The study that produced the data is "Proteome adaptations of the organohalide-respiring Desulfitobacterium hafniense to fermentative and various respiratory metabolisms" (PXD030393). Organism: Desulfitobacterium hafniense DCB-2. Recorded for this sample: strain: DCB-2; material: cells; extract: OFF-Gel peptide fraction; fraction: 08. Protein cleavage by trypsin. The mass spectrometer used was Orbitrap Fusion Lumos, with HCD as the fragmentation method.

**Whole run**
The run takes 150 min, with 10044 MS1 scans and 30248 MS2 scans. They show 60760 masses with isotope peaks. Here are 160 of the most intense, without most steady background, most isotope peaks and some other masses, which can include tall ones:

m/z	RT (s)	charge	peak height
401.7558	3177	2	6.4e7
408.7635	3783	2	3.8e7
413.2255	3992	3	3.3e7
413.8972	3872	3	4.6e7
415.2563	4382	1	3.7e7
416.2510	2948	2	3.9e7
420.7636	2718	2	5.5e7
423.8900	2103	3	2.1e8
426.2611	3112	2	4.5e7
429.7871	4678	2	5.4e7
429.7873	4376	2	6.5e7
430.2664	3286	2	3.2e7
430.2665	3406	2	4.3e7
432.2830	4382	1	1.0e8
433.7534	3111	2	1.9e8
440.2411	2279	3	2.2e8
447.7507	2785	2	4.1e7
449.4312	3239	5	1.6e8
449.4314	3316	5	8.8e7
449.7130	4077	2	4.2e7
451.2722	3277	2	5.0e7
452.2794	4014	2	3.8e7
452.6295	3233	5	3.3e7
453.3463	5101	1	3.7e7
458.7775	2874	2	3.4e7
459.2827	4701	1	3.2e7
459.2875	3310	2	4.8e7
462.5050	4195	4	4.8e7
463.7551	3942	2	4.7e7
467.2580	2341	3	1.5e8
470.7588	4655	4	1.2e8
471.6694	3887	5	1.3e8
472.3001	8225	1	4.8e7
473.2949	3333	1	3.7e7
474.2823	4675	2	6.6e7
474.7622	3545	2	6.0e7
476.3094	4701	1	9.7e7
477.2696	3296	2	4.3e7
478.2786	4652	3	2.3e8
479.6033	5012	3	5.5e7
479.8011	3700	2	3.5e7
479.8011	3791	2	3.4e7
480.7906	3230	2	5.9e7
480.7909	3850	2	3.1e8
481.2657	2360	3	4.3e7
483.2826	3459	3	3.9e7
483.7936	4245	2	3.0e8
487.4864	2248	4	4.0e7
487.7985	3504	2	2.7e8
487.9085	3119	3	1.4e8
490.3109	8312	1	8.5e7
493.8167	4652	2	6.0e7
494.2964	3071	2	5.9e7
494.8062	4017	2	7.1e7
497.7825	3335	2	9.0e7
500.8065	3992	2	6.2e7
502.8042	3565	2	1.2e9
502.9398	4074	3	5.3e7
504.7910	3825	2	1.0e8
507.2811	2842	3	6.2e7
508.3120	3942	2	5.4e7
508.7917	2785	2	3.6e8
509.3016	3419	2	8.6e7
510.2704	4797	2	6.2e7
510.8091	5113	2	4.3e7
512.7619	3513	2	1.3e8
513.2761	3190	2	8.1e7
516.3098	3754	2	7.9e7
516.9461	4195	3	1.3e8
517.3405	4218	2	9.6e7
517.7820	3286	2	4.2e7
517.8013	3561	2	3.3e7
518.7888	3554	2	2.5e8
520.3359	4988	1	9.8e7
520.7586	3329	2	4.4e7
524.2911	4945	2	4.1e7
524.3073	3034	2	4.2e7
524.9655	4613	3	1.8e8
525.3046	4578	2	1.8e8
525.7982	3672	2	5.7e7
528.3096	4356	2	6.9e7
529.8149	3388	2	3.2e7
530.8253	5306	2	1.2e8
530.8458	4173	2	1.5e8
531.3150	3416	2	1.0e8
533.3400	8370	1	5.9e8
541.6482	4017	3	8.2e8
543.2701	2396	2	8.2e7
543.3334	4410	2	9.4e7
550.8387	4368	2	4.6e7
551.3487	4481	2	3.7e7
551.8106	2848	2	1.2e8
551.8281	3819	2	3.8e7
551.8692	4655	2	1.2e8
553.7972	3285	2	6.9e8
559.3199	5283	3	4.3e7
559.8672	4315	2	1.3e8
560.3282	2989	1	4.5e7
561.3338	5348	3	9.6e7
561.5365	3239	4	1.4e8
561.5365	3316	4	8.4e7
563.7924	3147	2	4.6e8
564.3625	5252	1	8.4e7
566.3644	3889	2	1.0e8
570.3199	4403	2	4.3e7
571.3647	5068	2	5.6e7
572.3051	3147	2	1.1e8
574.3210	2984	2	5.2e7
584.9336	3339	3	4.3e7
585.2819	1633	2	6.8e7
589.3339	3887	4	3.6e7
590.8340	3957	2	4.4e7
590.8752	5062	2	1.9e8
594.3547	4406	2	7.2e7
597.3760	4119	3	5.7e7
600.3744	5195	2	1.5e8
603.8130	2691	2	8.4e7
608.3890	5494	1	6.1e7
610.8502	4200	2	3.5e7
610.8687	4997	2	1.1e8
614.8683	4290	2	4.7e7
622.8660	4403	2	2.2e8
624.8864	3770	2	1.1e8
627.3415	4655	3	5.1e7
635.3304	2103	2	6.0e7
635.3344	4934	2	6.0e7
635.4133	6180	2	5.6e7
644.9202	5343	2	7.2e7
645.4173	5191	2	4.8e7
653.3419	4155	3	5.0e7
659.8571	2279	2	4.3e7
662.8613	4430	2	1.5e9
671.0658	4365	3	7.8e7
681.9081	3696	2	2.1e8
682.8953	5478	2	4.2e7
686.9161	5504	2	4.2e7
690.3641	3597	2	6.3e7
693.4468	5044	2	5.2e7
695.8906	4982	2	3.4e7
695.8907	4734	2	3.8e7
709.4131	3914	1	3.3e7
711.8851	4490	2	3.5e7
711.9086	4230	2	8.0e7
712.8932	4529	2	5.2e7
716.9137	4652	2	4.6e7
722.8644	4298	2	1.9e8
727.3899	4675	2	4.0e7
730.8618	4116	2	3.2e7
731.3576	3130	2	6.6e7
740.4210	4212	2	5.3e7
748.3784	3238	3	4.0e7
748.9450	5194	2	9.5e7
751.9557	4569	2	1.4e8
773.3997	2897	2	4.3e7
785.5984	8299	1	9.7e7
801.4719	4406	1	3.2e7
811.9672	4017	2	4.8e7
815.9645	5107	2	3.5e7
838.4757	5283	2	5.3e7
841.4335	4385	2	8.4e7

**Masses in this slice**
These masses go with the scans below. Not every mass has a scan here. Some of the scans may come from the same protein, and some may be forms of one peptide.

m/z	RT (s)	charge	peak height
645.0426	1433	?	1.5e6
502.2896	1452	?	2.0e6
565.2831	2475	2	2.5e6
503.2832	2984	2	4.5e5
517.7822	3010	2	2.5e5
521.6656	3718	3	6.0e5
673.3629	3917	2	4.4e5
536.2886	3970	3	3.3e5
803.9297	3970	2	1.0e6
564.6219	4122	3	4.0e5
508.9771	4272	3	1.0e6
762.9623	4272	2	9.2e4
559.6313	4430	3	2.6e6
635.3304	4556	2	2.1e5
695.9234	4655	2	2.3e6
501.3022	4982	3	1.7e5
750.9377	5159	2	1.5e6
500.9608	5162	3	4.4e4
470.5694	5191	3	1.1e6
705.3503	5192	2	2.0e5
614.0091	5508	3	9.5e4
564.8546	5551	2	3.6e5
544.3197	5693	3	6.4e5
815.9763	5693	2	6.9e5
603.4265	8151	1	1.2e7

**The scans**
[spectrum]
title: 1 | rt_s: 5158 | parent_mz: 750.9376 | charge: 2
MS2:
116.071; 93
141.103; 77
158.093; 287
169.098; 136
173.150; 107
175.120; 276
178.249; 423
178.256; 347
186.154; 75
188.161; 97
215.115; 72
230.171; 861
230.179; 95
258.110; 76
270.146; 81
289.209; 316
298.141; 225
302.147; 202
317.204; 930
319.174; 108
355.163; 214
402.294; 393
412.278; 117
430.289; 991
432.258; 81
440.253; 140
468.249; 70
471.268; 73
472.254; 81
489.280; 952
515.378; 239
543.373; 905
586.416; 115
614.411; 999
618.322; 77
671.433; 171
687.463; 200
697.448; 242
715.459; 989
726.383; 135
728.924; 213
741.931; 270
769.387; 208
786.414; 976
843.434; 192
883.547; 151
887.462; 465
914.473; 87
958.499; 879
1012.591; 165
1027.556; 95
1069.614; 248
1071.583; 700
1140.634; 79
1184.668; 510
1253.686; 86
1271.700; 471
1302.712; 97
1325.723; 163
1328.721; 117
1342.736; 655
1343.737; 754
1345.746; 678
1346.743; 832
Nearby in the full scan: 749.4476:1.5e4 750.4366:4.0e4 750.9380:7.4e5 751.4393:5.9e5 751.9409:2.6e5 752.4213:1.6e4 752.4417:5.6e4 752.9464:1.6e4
Interpretation: (tmt)-SLLATPAEGLSGR (99%)
From: Anaerobic ribonucleoside-triphosphate reductase (Dhaf_0351, B8G1P5)
Assignments: [(141.103, "internal PA-CO"), (158.093, "y1-NH3"), (169.098, "internal PA"), (175.120, "y1"), (215.115, "y2-NH3"), (230.171, "intact tag"), (258.110, "internal AEG"), (270.146, "internal ATP"), (289.209, "a1"), (298.141, "internal PAE"), (302.147, "y3-NH3"), (317.204, "b1"), (319.174, "y3"), (355.163, "internal PAEG"), (402.294, "a2"), (412.278, "b2-H2O"), (430.289, "b2"), (432.258, "y4"), (468.249, "internal PAEGL"), (471.268, "y5-H2O"), (472.254, "y5-NH3"), (489.280, "y5"), (515.378, "a3"), (543.373, "b3"), (586.416, "a4"), (614.411, "b4"), (618.322, "y6"), (687.463, "a5"), (697.448, "b5-H2O"), (715.459, "b5"), (741.931, "precursor-H2O 2+"), (769.387, "y8-NH3"), (786.414, "y8"), (883.547, "b7"), (887.462, "y9"), (958.499, "y10"), (1012.591, "b8"), (1069.614, "b9"), (1071.583, "y11"), (1184.668, "y12")]

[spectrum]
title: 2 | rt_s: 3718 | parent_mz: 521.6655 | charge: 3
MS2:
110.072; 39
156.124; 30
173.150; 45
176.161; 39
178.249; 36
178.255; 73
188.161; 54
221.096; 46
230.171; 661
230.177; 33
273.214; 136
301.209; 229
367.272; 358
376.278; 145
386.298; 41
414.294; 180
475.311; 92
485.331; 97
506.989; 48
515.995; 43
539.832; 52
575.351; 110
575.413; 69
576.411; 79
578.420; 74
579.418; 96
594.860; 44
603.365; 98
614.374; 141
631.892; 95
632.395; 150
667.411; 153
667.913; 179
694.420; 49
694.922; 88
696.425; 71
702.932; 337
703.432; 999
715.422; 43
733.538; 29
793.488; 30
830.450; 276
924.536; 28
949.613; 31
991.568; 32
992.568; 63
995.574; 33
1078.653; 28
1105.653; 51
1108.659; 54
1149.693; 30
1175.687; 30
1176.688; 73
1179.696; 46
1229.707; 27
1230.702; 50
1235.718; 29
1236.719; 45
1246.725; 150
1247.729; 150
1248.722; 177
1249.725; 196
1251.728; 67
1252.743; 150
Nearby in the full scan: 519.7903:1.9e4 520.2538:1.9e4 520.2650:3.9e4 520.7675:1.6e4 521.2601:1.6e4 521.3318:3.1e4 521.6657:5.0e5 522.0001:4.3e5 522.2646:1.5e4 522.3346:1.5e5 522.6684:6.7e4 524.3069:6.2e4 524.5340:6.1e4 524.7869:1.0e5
Interpretation: (tmt)-ALAETDK(tmt)K(tmt) (99%)
From: Anaerobic ribonucleoside-triphosphate reductase (Dhaf_0351, B8G1P5)
Assignments: [(230.171, "intact tag"), (273.214, "a1"), (301.209, "b1"), (367.272, "y2 2+"), (376.278, "y1"), (386.298, "a2"), (414.294, "b2"), (475.311, "y4 2+"), (485.331, "b3"), (539.832, "y5 2+"), (575.351, "y6 2+"), (614.374, "b4"), (631.892, "y7 2+"), (715.422, "b5"), (733.538, "y2"), (830.450, "b6"), (949.613, "y4"), (1078.653, "y5"), (1149.693, "y6")]

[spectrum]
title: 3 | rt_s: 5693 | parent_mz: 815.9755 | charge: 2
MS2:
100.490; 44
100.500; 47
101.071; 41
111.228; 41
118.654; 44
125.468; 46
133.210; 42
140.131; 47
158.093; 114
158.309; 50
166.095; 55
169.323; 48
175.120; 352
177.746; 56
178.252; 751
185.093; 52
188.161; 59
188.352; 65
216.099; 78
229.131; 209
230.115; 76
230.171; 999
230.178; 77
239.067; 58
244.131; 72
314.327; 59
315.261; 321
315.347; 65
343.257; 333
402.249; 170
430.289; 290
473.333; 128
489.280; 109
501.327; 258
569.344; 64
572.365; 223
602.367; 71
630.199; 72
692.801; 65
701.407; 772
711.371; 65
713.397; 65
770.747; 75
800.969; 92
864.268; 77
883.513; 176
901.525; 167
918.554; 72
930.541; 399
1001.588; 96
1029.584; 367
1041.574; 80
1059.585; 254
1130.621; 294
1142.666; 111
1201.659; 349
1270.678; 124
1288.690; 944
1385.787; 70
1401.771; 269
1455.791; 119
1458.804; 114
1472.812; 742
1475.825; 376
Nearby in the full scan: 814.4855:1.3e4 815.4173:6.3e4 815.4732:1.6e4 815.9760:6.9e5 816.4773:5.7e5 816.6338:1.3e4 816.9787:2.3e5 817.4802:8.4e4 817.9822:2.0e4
Interpretation: (tmt)-LSAAELSQISGVAR (99%)
From: Transcriptional regulator, XRE family (Dhaf_4441, B8FVP4)
Assignments: [(101.071, "Q immonium"), (158.093, "y1-NH3"), (175.120, "y1"), (216.099, "internal SQ"), (229.131, "y2-NH3"), (230.115, "internal SAA"), (230.171, "intact tag"), (244.131, "internal SGV"), (315.261, "a1"), (343.257, "b1"), (402.249, "y4"), (430.289, "b2"), (473.333, "a3"), (489.280, "y5"), (501.327, "b3"), (572.365, "b4"), (602.367, "y6"), (701.407, "b5"), (713.397, "y7-NH3"), (883.513, "b7-H2O"), (901.525, "b7"), (930.541, "y9"), (1001.588, "a8"), (1029.584, "b8"), (1041.574, "y10-H2O"), (1059.585, "y10"), (1130.621, "y11"), (1142.666, "b9"), (1201.659, "y12"), (1270.678, "y13-H2O"), (1288.690, "y13"), (1385.787, "b12")]

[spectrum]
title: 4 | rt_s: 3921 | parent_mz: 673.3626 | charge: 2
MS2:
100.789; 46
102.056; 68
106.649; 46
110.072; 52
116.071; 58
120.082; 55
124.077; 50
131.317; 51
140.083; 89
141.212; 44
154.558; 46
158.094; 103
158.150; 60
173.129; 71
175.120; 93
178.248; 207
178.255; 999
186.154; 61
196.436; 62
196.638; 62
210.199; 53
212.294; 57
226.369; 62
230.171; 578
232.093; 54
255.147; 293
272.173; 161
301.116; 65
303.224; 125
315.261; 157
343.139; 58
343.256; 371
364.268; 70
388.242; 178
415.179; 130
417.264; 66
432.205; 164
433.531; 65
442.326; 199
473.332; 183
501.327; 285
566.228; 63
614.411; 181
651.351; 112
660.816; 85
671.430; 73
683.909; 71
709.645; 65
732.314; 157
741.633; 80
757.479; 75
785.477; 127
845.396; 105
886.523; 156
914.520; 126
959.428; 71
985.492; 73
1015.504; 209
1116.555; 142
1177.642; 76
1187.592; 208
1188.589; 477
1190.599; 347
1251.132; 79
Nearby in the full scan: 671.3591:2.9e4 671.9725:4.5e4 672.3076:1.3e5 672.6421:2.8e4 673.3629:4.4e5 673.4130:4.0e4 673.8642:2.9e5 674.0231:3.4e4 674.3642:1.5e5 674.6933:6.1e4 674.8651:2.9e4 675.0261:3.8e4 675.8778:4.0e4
Interpretation: (tmt)-TGIIGNEC(cam)PR (99%)
From: Anaerobic ribonucleoside-triphosphate reductase (Dhaf_0351, B8G1P5)
Assignments: [(102.056, "E immonium"), (158.094, "y1-NH3"), (175.120, "y1"), (230.171, "intact tag"), (255.147, "y2-NH3"), (272.173, "y2"), (301.116, "internal GNE"), (303.224, "a1"), (388.242, "b2"), (415.179, "y3-NH3"), (432.205, "y3"), (473.332, "a3"), (501.327, "b3"), (614.411, "b4"), (671.430, "b5"), (732.314, "y6"), (757.479, "a6"), (785.477, "b6"), (845.396, "y7"), (886.523, "a7"), (914.520, "b7"), (1015.504, "y9")]

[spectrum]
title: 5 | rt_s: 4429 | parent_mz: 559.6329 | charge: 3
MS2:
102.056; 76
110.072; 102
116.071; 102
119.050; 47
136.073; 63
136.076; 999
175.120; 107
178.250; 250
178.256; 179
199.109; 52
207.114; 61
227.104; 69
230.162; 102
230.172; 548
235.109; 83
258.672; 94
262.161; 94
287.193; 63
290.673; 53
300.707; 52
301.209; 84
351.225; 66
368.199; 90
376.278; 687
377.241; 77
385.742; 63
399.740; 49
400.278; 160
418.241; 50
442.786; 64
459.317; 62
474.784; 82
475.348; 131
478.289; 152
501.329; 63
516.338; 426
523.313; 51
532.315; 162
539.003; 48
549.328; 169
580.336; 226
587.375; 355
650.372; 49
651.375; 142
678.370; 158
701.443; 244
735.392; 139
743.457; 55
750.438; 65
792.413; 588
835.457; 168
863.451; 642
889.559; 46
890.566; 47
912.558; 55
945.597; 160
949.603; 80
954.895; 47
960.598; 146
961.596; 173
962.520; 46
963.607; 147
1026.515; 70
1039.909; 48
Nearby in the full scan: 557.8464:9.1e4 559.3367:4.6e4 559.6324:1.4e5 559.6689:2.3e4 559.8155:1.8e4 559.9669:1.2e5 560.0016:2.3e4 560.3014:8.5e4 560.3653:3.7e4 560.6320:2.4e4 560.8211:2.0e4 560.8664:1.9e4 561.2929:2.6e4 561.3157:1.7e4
Interpretation: (tmt)-FTAEGGAYAGM(ox)K(tmt) (99%)
From: Isoleucine--tRNA ligase (ileS, B8FT35)
Assignments: [(102.056, "E immonium"), (136.076, "Y immonium"), (207.114, "internal AY-CO"), (230.162, "y2-CH4SO 2+"), (230.172, "intact tag"), (235.109, "internal AY"), (258.672, "y3-CH4SO 2+"), (262.161, "y2 2+"), (290.673, "y3 2+"), (376.278, "y1"), (377.241, "b1"), (459.317, "y2-CH4SO"), (478.289, "b2"), (516.338, "y3-CH4SO"), (523.313, "y2"), (549.328, "b3"), (580.336, "y3"), (587.375, "y4-CH4SO"), (650.372, "a4"), (651.375, "y4"), (678.370, "b4"), (735.392, "b5"), (750.438, "y5-CH4SO"), (792.413, "b6"), (835.457, "a7"), (863.451, "b7"), (1026.515, "b8")]

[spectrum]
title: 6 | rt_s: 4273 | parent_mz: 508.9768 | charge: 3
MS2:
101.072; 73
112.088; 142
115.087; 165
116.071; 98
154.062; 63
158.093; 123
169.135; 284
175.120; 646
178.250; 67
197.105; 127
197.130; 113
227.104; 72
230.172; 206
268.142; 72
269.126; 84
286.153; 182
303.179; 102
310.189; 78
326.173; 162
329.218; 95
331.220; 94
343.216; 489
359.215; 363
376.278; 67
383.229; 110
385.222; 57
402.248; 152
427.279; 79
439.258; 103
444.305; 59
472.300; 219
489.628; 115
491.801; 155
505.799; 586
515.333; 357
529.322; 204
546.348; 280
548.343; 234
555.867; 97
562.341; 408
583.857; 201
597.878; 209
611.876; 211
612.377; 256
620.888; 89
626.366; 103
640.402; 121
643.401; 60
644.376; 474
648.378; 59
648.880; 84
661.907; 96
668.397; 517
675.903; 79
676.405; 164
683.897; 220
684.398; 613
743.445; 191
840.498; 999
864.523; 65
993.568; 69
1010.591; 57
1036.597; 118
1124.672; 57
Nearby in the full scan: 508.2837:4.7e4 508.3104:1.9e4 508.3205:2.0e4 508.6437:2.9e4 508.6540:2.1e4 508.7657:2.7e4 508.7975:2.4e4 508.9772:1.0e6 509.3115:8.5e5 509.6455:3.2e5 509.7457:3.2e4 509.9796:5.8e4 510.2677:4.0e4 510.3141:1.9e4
Interpretation: (tmt)-EIGRPVELVQR (99%)
From: Phosphonate ABC transporter, periplasmic phosphonate-binding protein (Dhaf_1192, B8G135)
Assignments: [(101.072, "Q immonium"), (112.088, "R-NH3 immonium"), (158.093, "y1-NH3"), (169.135, "internal PV-CO"), (175.120, "y1"), (197.130, "internal PV"), (230.172, "intact tag"), (286.153, "y2-NH3"), (303.179, "y2"), (326.173, "internal PVE"), (331.220, "a1"), (343.216, "b4 2+"), (359.215, "b1"), (383.229, "b5-NH3 2+"), (385.222, "y3-NH3"), (402.248, "y3"), (439.258, "internal PVEL"), (444.305, "a2"), (472.300, "b2"), (505.799, "b7 2+"), (515.333, "y4"), (529.322, "b3"), (562.341, "b8 2+"), (583.857, "y10 2+"), (611.876, "b9 2+"), (612.377, "b9 2+ isotope"), (626.366, "y5-H2O"), (644.376, "y5"), (668.397, "b4-NH3"), (675.903, "b10 2+"), (743.445, "y6"), (840.498, "y7"), (864.523, "b6-NH3"), (993.568, "b7-NH3"), (1010.591, "b7"), (1036.597, "y9-NH3")]

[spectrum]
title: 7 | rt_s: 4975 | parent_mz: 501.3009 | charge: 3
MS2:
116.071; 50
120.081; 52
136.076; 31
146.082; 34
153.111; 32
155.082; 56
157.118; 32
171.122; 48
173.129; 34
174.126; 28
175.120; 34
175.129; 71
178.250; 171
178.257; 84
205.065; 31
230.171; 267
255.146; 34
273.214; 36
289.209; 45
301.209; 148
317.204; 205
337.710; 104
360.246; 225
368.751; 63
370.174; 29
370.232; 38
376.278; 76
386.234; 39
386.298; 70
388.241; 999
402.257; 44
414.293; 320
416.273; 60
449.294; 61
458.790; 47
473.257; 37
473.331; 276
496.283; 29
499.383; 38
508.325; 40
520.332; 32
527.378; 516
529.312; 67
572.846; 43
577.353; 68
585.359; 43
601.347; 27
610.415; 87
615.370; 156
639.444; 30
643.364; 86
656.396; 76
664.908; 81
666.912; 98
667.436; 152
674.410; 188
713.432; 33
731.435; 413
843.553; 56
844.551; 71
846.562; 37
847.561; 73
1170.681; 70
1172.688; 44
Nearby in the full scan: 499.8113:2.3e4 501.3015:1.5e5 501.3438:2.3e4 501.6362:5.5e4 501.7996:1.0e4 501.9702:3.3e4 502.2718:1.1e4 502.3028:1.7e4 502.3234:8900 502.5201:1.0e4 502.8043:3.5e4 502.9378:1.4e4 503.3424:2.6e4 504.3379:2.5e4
Interpretation: no confident match

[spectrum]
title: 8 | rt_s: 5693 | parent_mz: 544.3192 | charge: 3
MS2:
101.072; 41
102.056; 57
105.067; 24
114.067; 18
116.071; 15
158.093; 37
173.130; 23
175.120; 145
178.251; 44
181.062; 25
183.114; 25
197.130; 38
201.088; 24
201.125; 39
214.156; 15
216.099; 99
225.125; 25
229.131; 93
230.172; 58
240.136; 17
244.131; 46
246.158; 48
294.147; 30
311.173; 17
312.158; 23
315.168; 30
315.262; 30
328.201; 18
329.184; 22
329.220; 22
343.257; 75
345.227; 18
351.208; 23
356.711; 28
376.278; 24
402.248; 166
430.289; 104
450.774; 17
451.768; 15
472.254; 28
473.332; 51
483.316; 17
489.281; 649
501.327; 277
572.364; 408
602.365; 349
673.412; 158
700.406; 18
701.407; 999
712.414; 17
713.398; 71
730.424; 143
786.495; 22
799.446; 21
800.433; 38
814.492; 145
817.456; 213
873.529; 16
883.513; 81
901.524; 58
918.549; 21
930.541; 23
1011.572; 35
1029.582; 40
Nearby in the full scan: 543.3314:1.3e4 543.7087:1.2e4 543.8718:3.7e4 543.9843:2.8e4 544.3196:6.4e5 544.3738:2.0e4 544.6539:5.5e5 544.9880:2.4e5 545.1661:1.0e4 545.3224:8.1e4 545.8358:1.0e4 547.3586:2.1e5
Same neutral mass as scan 3, in a different charge state and at about the same time. The peaks in common include scan 3's b5, b7, b8, y1, y4, y5, y6 and y9.
Interpretation: (tmt)-LSAAELSQISGVAR (99%)
From: Transcriptional regulator, XRE family (Dhaf_4441, B8FVP4)
Assignments: [(101.072, "Q immonium"), (102.056, "E immonium"), (158.093, "y1-NH3"), (173.130, "internal LS-CO"), (175.120, "y1"), (183.114, "internal LS-H2O"), (201.088, "internal AE"), (201.125, "internal LS"), (216.099, "internal SQ"), (229.131, "y2-NH3"), (230.172, "intact tag"), (244.131, "internal SGV"), (246.158, "y2"), (311.173, "internal LSQ-H2O"), (315.168, "internal SGVA"), (315.262, "a1"), (328.201, "y3-NH3"), (329.184, "internal LSQ"), (343.257, "b1"), (345.227, "y3"), (356.711, "y7-H2O 2+"), (402.248, "y4"), (430.289, "b2"), (472.254, "y5-NH3"), (473.332, "a3"), (483.316, "b3-H2O"), (489.281, "y5"), (501.327, "b3"), (572.364, "b4"), (602.365, "y6"), (673.412, "a5"), (701.407, "b5"), (712.414, "y7-H2O"), (713.398, "y7-NH3"), (730.424, "y7"), (786.495, "a6"), (799.446, "y8-H2O"), (800.433, "y8-NH3"), (814.492, "b6"), (817.456, "y8"), (873.529, "a7"), (883.513, "b7-H2O"), (901.524, "b7"), (930.541, "y9"), (1011.572, "b8-H2O"), (1029.582, "b8")]

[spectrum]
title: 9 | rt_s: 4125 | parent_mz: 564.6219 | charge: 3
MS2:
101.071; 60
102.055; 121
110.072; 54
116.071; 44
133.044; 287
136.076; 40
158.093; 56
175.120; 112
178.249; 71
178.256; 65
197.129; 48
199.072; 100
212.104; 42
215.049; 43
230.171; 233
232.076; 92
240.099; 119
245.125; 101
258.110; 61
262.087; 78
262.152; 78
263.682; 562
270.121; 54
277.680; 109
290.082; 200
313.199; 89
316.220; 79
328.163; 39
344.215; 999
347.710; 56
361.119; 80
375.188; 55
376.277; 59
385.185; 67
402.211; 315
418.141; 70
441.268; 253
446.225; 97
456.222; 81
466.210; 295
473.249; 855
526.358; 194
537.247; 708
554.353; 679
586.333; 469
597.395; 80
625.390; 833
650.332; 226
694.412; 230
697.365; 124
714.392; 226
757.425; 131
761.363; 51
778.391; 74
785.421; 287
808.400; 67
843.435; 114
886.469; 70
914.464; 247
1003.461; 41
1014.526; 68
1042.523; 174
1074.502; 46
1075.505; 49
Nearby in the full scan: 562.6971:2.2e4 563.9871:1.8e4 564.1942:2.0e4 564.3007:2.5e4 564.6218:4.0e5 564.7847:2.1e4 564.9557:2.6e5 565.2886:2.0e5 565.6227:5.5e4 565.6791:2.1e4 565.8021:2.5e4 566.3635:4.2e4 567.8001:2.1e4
Interpretation: (tmt)-NPIAC(cam)EQIAGM(ox)SR (99%)
From: Adenylosuccinate lyase (Dhaf_4928, B8G0I6)
Assignments: [(101.071, "Q immonium"), (102.055, "E immonium"), (133.044, "C(cam) immonium"), (158.093, "y1-NH3"), (175.120, "y1"), (230.171, "intact tag"), (232.076, "internal AC(cam)"), (240.099, "internal EQ-H2O"), (245.125, "y2-NH3"), (258.110, "internal EQ"), (262.087, "internal C(cam)E-CO"), (262.152, "y2"), (290.082, "internal C(cam)E"), (316.220, "a1"), (344.215, "b1"), (361.119, "internal AC(cam)E"), (402.211, "y4-CH4SO"), (418.141, "internal C(cam)EQ"), (441.268, "b2"), (466.210, "y4"), (473.249, "y5-CH4SO"), (526.358, "a3"), (537.247, "y5"), (554.353, "b3"), (586.333, "y6-CH4SO"), (597.395, "a4"), (625.390, "b4"), (650.332, "y6"), (714.392, "y7-CH4SO"), (757.425, "a5"), (761.363, "y7-NH3"), (778.391, "y7"), (785.421, "b5"), (843.435, "y8-CH4SO"), (886.469, "a6"), (914.464, "b6"), (1003.461, "y9-CH4SO"), (1014.526, "a7"), (1042.523, "b7"), (1074.502, "y10-CH4SO"), (1075.505, "y10-CH4SO isotope")]

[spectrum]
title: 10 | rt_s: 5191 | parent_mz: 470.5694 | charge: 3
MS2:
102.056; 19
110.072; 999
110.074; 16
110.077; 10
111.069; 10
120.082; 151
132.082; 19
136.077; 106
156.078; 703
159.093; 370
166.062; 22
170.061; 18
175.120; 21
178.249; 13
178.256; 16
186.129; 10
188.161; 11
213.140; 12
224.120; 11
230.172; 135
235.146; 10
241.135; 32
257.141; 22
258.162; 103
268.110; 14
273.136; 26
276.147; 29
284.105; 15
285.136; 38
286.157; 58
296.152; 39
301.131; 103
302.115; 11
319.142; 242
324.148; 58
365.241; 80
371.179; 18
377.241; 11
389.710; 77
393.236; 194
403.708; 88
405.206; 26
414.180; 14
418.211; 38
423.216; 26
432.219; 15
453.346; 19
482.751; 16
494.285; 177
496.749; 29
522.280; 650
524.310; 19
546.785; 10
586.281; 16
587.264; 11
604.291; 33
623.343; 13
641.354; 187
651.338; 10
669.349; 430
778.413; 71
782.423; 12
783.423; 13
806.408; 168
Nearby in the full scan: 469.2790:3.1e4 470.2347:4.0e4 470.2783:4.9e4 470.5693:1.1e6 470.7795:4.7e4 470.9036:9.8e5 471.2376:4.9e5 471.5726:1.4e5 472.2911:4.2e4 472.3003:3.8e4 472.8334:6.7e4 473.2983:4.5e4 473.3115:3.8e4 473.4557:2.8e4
Interpretation: (tmt)-YEFHWVYH (99%)
From: Isoleucine--tRNA ligase (ileS, B8FT35)
Assignments: [(102.056, "E immonium"), (110.072, "H immonium"), (120.082, "F immonium"), (136.077, "Y immonium"), (156.078, "y1"), (159.093, "W immonium"), (230.172, "intact tag"), (257.141, "internal FH-CO"), (258.162, "internal WV-CO"), (285.136, "internal FH"), (286.157, "internal WV"), (296.152, "internal HW-CO"), (301.131, "y2-H2O"), (319.142, "y2"), (324.148, "internal HW"), (365.241, "a1"), (371.179, "y5 2+"), (393.236, "b1"), (403.708, "b4 2+"), (414.180, "internal EFH"), (418.211, "y3"), (423.216, "internal HWV"), (494.285, "a2"), (496.749, "b5 2+"), (522.280, "b2"), (586.281, "y4-H2O"), (604.291, "y4"), (641.354, "a3"), (651.338, "b3-H2O"), (669.349, "b3"), (778.413, "a4"), (806.408, "b4")]

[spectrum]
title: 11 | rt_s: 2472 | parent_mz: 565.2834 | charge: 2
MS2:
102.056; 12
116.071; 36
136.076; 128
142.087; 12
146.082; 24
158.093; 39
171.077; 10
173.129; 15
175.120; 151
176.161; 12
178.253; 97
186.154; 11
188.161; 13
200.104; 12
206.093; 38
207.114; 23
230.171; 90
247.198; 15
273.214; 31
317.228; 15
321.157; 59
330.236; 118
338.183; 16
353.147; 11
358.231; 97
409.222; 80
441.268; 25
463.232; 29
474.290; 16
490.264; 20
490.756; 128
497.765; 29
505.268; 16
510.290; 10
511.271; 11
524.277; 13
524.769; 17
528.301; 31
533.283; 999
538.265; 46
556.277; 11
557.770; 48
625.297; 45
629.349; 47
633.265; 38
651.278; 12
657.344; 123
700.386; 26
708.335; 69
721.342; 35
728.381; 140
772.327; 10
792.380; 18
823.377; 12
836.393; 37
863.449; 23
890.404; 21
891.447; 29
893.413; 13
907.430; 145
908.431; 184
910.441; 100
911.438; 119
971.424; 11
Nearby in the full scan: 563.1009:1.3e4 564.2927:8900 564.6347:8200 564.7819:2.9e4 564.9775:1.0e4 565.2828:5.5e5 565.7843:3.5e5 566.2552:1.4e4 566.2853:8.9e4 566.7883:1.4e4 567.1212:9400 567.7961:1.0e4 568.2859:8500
Interpretation: (tmt)-QM(ox)SEAYR (99%)
From: Isoleucine--tRNA ligase (ileS, B8FT35)
Assignments: [(102.056, "E immonium"), (136.076, "Y immonium"), (158.093, "y1-NH3"), (175.120, "y1"), (230.171, "intact tag"), (321.157, "y2-NH3"), (330.236, "a1"), (338.183, "y2"), (358.231, "b1"), (409.222, "y3"), (441.268, "b2-CH4SO"), (505.268, "b2"), (528.301, "b3-CH4SO"), (533.283, "precursor-CH4SO 2+"), (538.265, "y4"), (556.277, "precursor-H2O 2+"), (625.297, "y5"), (657.344, "b4-CH4SO"), (708.335, "y6-CH4SO"), (721.342, "b4"), (728.381, "b5-CH4SO"), (772.327, "y6"), (792.380, "b5"), (891.447, "b6-CH4SO")]

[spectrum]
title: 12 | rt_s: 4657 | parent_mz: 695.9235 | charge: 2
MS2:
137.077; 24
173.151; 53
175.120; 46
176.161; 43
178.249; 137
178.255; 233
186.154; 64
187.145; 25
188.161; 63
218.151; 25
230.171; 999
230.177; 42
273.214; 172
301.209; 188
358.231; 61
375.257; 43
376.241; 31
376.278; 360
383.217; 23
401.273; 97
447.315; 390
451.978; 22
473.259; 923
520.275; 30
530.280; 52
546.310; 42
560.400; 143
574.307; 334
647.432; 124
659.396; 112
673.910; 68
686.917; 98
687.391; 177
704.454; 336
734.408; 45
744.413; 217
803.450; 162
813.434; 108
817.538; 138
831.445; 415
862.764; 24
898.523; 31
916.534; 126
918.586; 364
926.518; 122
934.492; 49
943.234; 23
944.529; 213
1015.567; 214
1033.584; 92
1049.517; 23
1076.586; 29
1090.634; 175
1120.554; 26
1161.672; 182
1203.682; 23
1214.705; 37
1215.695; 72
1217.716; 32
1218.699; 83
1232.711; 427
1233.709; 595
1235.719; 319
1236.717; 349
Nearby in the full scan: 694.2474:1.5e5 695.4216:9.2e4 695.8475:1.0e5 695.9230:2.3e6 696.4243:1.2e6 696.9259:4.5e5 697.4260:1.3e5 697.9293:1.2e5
Interpretation: (tmt)-AGDTLGSIAK(tmt) (99%)
From: Peptidoglycan-binding LysM (Dhaf_2273, B8FSU3)
Assignments: [(230.171, "intact tag"), (273.214, "a1"), (301.209, "b1"), (358.231, "b2"), (376.278, "y1"), (447.315, "y2"), (473.259, "b3"), (546.310, "a4"), (560.400, "y3"), (574.307, "b4"), (647.432, "y4"), (659.396, "a5"), (686.917, "precursor-H2O 2+"), (687.391, "b5"), (704.454, "y5"), (744.413, "b6"), (803.450, "a7"), (813.434, "b7-H2O"), (817.538, "y6"), (831.445, "b7"), (916.534, "a8"), (918.586, "y7"), (926.518, "b8-H2O"), (944.529, "b8"), (1015.567, "b9"), (1090.634, "y9")]

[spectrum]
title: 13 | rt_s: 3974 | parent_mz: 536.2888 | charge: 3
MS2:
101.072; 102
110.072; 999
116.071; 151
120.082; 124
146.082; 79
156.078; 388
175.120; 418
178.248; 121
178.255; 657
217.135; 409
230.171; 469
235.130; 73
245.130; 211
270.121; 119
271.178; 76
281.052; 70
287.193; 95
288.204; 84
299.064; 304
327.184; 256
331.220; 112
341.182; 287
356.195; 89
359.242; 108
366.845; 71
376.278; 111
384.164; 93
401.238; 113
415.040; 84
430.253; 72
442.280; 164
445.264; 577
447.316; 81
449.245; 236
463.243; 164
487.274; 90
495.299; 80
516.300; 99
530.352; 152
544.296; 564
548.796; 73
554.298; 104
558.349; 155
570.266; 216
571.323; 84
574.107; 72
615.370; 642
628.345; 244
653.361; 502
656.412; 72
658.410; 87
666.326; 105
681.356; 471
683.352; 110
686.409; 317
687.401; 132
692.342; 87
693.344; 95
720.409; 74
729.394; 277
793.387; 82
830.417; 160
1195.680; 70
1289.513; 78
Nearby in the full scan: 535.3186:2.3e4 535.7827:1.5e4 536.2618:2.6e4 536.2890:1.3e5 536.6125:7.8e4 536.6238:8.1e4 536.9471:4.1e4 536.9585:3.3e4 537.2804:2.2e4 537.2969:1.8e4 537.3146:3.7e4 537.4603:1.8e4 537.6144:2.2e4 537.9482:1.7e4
Interpretation: (tmt)-TNLGAQTGEM(ox)ALR (99%)
From: ABC transporter substrate-binding protein (Dhaf_2828, B8FXD3)
Assignments: [(101.072, "Q immonium"), (175.120, "y1"), (230.171, "intact tag"), (245.130, "y4-NH3 2+"), (271.178, "y2-NH3"), (288.204, "y2"), (331.220, "b1"), (356.195, "internal NLGA"), (359.242, "y3"), (442.280, "y4-CH4SO"), (445.264, "b2"), (530.352, "a3"), (558.349, "b3"), (571.323, "y5-CH4SO"), (615.370, "b4"), (628.345, "y6-CH4SO"), (658.410, "a5"), (686.409, "b5"), (692.342, "y6"), (729.394, "y7-CH4SO"), (793.387, "y7")]

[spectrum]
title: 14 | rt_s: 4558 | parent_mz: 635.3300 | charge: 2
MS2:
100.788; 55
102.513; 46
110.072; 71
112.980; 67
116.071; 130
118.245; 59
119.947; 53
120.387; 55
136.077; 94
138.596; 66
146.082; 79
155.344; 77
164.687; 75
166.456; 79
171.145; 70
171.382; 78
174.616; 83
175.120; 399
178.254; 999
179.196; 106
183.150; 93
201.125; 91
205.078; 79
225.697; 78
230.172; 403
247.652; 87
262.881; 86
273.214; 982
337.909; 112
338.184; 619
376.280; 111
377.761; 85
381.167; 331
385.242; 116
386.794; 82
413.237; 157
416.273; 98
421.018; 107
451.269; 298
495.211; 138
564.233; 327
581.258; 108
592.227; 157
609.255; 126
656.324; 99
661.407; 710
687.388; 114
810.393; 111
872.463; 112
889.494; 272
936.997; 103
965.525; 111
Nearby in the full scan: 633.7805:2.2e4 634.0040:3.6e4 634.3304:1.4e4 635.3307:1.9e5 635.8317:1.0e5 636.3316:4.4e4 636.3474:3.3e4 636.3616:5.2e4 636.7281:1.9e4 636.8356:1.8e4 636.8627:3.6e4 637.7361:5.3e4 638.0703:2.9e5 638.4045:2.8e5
Interpretation: (tmt)-C(triox)NNPIIYR (90%)
From: Isoleucine--tRNA ligase (ileS, B8FT35)
Assignments: [(136.077, "Y immonium"), (175.120, "y1"), (230.172, "intact tag"), (338.184, "y2"), (381.167, "b1"), (451.269, "y3"), (495.211, "b2"), (581.258, "a3"), (592.227, "b3-NH3"), (609.255, "b3"), (661.407, "y5"), (872.463, "y7-NH3"), (889.494, "y7")]

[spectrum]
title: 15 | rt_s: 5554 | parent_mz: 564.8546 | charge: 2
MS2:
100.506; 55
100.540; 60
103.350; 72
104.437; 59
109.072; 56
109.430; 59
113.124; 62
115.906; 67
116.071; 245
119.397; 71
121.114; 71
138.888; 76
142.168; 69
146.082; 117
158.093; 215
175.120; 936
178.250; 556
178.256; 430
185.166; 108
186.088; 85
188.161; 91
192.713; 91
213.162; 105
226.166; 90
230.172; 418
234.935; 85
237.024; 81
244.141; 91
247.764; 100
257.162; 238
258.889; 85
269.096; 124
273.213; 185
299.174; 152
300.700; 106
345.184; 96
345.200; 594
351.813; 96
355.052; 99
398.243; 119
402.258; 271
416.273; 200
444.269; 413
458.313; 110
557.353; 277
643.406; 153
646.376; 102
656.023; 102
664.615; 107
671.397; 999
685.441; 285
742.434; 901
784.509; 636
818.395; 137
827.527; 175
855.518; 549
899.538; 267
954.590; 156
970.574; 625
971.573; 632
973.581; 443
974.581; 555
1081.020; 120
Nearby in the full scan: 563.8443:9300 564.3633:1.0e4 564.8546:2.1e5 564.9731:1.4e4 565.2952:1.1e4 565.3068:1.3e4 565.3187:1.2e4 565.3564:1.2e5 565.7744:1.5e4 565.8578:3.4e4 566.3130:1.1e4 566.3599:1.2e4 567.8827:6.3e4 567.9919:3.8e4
Interpretation: (tmt)-DVLNALVR (99%)
From: Isoleucine--tRNA ligase (ileS, B8FT35)
Assignments: [(158.093, "y1-NH3"), (175.120, "y1"), (185.166, "internal VL-CO"), (186.088, "internal NA"), (213.162, "internal VL"), (230.172, "intact tag"), (257.162, "y2-NH3"), (299.174, "internal LNA"), (345.200, "b1"), (398.243, "internal VLNA"), (416.273, "a2"), (444.269, "b2"), (458.313, "y4"), (557.353, "b3"), (643.406, "a4"), (671.397, "b4"), (685.441, "y6"), (742.434, "b5"), (784.509, "y7"), (827.527, "a6"), (855.518, "b6"), (954.590, "b7")]

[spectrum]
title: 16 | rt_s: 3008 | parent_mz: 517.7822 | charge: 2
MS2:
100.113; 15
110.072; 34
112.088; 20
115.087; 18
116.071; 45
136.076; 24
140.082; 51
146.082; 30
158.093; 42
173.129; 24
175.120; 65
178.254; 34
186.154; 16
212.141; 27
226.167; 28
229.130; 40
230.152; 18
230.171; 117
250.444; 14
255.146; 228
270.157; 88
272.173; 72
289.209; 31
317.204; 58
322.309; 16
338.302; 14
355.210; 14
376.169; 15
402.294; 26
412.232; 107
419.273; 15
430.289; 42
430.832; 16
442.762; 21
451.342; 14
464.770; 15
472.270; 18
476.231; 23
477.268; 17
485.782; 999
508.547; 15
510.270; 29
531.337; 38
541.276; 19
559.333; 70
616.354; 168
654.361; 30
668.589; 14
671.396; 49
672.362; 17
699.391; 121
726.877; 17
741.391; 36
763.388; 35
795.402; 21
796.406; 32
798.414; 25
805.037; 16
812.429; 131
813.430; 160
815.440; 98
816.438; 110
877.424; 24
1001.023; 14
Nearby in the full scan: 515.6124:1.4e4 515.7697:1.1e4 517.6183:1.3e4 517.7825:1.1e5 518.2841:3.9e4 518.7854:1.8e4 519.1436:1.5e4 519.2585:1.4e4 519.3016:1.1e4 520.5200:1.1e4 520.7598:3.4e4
Interpretation: (tmt)-SLEGM(ox)PR (99%)
From: DNA polymerase III subunit alpha (Dhaf_2410, B8FTK4)
Assignments: [(112.088, "R-NH3 immonium"), (158.093, "y1-NH3"), (175.120, "y1"), (230.171, "intact tag"), (255.146, "y2-NH3"), (272.173, "y2"), (289.209, "a1"), (317.204, "b1"), (355.210, "y3-CH4SO"), (402.294, "a2"), (412.232, "y4-CH4SO"), (430.289, "b2"), (476.231, "y4"), (485.782, "precursor-CH4SO 2+"), (531.337, "a3"), (541.276, "y5-CH4SO"), (559.333, "b3"), (616.354, "b4"), (654.361, "y6-CH4SO"), (699.391, "b5-CH4SO"), (763.388, "b5")]

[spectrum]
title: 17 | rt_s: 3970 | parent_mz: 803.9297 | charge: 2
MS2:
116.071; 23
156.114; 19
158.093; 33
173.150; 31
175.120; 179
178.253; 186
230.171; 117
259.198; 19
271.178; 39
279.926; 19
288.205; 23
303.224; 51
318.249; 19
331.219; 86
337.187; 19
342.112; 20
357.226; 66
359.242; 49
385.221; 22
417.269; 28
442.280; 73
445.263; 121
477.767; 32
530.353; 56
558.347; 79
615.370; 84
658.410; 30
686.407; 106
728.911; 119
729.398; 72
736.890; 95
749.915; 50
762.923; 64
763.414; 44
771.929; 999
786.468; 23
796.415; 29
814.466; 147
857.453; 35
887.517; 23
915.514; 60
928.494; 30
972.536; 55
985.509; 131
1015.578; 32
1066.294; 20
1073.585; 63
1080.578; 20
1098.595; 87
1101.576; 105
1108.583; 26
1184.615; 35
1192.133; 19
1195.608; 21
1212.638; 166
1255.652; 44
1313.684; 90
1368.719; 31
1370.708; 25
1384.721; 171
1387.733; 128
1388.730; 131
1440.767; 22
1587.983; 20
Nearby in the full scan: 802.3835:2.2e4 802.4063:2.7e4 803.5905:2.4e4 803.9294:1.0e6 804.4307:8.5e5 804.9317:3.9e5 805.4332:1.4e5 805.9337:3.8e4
The same neutral mass as scan 13, at another charge and at about the same time. Shared peaks include scan 13's b1, b2, b3, b4, b5, y1, y2 and y3.
Interpretation: (tmt)-TNLGAQTGEM(ox)ALR (99%)
From: ABC transporter substrate-binding protein (Dhaf_2828, B8FXD3)
Assignments: [(158.093, "y1-NH3"), (175.120, "y1"), (230.171, "intact tag"), (271.178, "y2-NH3"), (288.205, "y2"), (303.224, "a1"), (331.219, "b1"), (359.242, "y3"), (417.269, "a2"), (442.280, "y4-CH4SO"), (445.263, "b2"), (530.353, "a3"), (558.347, "b3"), (615.370, "b4"), (658.410, "a5"), (686.407, "b5"), (771.929, "precursor-CH4SO 2+"), (786.468, "a6"), (814.466, "b6"), (857.453, "y8-CH4SO"), (887.517, "a7"), (915.514, "b7"), (928.494, "y9-CH4SO"), (972.536, "b8"), (985.509, "y10-CH4SO"), (1073.585, "a9"), (1098.595, "y11-CH4SO"), (1101.576, "b9"), (1184.615, "b10-CH4SO"), (1212.638, "y12-CH4SO"), (1255.652, "b11-CH4SO")]

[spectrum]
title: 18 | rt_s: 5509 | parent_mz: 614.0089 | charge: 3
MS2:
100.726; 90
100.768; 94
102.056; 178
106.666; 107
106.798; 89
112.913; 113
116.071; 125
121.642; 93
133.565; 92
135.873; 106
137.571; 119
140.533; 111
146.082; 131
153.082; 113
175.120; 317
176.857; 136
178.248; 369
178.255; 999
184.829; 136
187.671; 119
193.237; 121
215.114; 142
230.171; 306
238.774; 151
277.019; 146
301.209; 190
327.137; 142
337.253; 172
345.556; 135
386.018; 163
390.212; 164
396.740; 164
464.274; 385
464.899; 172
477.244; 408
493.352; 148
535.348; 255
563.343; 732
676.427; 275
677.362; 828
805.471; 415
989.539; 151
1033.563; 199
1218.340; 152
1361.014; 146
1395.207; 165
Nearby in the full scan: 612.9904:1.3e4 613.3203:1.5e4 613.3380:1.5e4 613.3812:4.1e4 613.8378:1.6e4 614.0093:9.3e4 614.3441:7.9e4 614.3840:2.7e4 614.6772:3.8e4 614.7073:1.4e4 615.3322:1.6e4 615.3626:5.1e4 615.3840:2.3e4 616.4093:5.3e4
Interpretation: (tmt)-AYVLETGSISISGTGR (99%)
From: ABC transporter related (Dhaf_4922, B8G0I0)
Assignments: [(102.056, "E immonium"), (175.120, "y1"), (215.114, "y2-NH3"), (230.171, "intact tag"), (301.209, "b1"), (390.212, "y4"), (464.274, "b2"), (477.244, "y5"), (535.348, "a3"), (563.343, "b3"), (676.427, "b4"), (677.362, "y7"), (805.471, "b5")]

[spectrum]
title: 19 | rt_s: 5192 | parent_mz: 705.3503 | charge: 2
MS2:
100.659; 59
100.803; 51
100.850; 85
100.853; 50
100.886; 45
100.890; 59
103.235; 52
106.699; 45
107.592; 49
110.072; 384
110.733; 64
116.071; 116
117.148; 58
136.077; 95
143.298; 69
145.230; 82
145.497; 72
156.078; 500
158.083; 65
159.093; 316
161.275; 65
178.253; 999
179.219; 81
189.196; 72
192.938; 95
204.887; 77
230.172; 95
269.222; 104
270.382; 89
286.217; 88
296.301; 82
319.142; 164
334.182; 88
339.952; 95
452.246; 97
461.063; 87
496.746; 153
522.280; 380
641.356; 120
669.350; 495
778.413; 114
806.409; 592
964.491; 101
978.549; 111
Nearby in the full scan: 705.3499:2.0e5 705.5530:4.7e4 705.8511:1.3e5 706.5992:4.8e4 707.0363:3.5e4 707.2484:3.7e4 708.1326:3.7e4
The same neutral mass as scan 10, in a different charge state and at about the same time. Shared peaks include that scan's b2, b3, b4, b5 2+, y1 and y2.
Interpretation: (tmt)-YEFHWVYH (99%)
From: Isoleucine--tRNA ligase (ileS, B8FT35)
Assignments: [(110.072, "H immonium"), (136.077, "Y immonium"), (156.078, "y1"), (159.093, "W immonium"), (230.172, "intact tag"), (319.142, "y2"), (496.746, "b5 2+"), (522.280, "b2"), (641.356, "a3"), (669.350, "b3"), (778.413, "a4"), (806.409, "b4")]

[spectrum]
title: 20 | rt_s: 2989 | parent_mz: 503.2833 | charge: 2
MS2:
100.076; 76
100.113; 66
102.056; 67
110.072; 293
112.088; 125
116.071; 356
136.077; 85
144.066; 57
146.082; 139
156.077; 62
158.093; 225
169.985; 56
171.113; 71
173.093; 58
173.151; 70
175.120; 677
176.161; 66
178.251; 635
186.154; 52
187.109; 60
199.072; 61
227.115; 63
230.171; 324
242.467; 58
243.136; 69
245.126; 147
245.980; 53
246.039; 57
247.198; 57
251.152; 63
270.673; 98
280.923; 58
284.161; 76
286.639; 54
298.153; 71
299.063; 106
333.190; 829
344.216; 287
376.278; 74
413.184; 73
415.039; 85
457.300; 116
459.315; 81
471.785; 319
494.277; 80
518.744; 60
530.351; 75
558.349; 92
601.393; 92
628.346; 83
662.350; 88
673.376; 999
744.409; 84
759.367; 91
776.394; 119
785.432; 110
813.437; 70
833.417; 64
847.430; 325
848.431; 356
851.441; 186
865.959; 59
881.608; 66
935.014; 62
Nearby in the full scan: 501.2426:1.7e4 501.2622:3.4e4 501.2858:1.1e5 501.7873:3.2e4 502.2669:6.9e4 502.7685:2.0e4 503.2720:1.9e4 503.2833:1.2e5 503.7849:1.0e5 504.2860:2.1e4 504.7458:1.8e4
Interpretation: (tmt)-NLTDASR (95%)
From: DNA polymerase III subunit alpha (Dhaf_2410, B8FTK4)
Assignments: [(112.088, "R-NH3 immonium"), (158.093, "y1-NH3"), (175.120, "y1"), (230.171, "intact tag"), (245.126, "y2-NH3"), (333.190, "y3"), (344.216, "b1"), (457.300, "b2"), (494.277, "precursor-H2O 2+"), (530.351, "a3"), (558.349, "b3"), (662.350, "y6"), (673.376, "b4"), (744.409, "b5"), (813.437, "b6-H2O")]

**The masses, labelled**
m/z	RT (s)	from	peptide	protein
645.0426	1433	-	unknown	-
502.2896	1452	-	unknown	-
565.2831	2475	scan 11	(tmt)-QM(ox)SEAYR	ileS
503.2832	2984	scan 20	(tmt)-NLTDASR	DNA polymerase III subunit alpha (B8FTK4)
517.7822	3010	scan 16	(tmt)-SLEGM(ox)PR	DNA polymerase III subunit alpha (B8FTK4)
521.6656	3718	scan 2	(tmt)-ALAETDK(tmt)K(tmt)	Anaerobic ribonucleoside-triphosphate reductase (B8G1P5)
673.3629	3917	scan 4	(tmt)-TGIIGNEC(cam)PR	Anaerobic ribonucleoside-triphosphate reductase (B8G1P5)
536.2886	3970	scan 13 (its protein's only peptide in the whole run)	(tmt)-TNLGAQTGEM(ox)ALR	ABC transporter substrate-binding protein (B8FXD3) (rests on one peptide)
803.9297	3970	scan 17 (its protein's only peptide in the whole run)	(tmt)-TNLGAQTGEM(ox)ALR	ABC transporter substrate-binding protein (B8FXD3) (rests on one peptide)
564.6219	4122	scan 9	(tmt)-NPIAC(cam)EQIAGM(ox)SR	Adenylosuccinate lyase (B8G0I6)
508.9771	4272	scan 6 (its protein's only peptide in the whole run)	(tmt)-EIGRPVELVQR	Phosphonate ABC transporter, periplasmic phosphonate-binding protein (B8G135) (rests on one peptide)
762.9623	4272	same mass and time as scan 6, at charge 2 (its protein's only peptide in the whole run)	(tmt)-EIGRPVELVQR	Phosphonate ABC transporter, periplasmic phosphonate-binding protein (B8G135) (rests on one peptide)
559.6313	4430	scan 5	(tmt)-FTAEGGAYAGM(ox)K(tmt)	ileS
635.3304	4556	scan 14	(tmt)-C(triox)NNPIIYR	ileS
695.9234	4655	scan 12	(tmt)-AGDTLGSIAK(tmt)	Peptidoglycan-binding LysM (B8FSU3)
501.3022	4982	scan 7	unknown	-
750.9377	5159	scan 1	(tmt)-SLLATPAEGLSGR	Anaerobic ribonucleoside-triphosphate reductase (B8G1P5)
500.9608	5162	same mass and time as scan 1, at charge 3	(tmt)-SLLATPAEGLSGR	Anaerobic ribonucleoside-triphosphate reductase (B8G1P5)
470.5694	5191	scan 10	(tmt)-YEFHWVYH	ileS
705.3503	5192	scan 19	(tmt)-YEFHWVYH	ileS
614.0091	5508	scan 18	(tmt)-AYVLETGSISISGTGR	ABC transporter related (B8G0I0)
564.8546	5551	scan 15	(tmt)-DVLNALVR	ileS
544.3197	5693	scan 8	(tmt)-LSAAELSQISGVAR	Transcriptional regulator, XRE family (B8FVP4)
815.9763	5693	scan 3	(tmt)-LSAAELSQISGVAR	Transcriptional regulator, XRE family (B8FVP4)
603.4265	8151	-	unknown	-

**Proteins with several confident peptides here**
- Scans 1, 2 and 4: 3 peptides of Anaerobic ribonucleoside-triphosphate reductase (Dhaf_0351, B8G1P5). These scans cover residues 326-333, 613-625 and 725-734 of its 789 residues.
- Scans 5, 10, 11, 14, 15 and 19: 5 peptides of Isoleucine--tRNA ligase (ileS, B8FT35). These scans cover residues 354-365, 399-406, 639-645, 698-705 and 746-753 of its 922 residues.
- Scans 16 and 20: 2 peptides of DNA polymerase III subunit alpha (Dhaf_2410, B8FTK4). These scans cover residues 228-234 and 495-501 of its 1190 residues.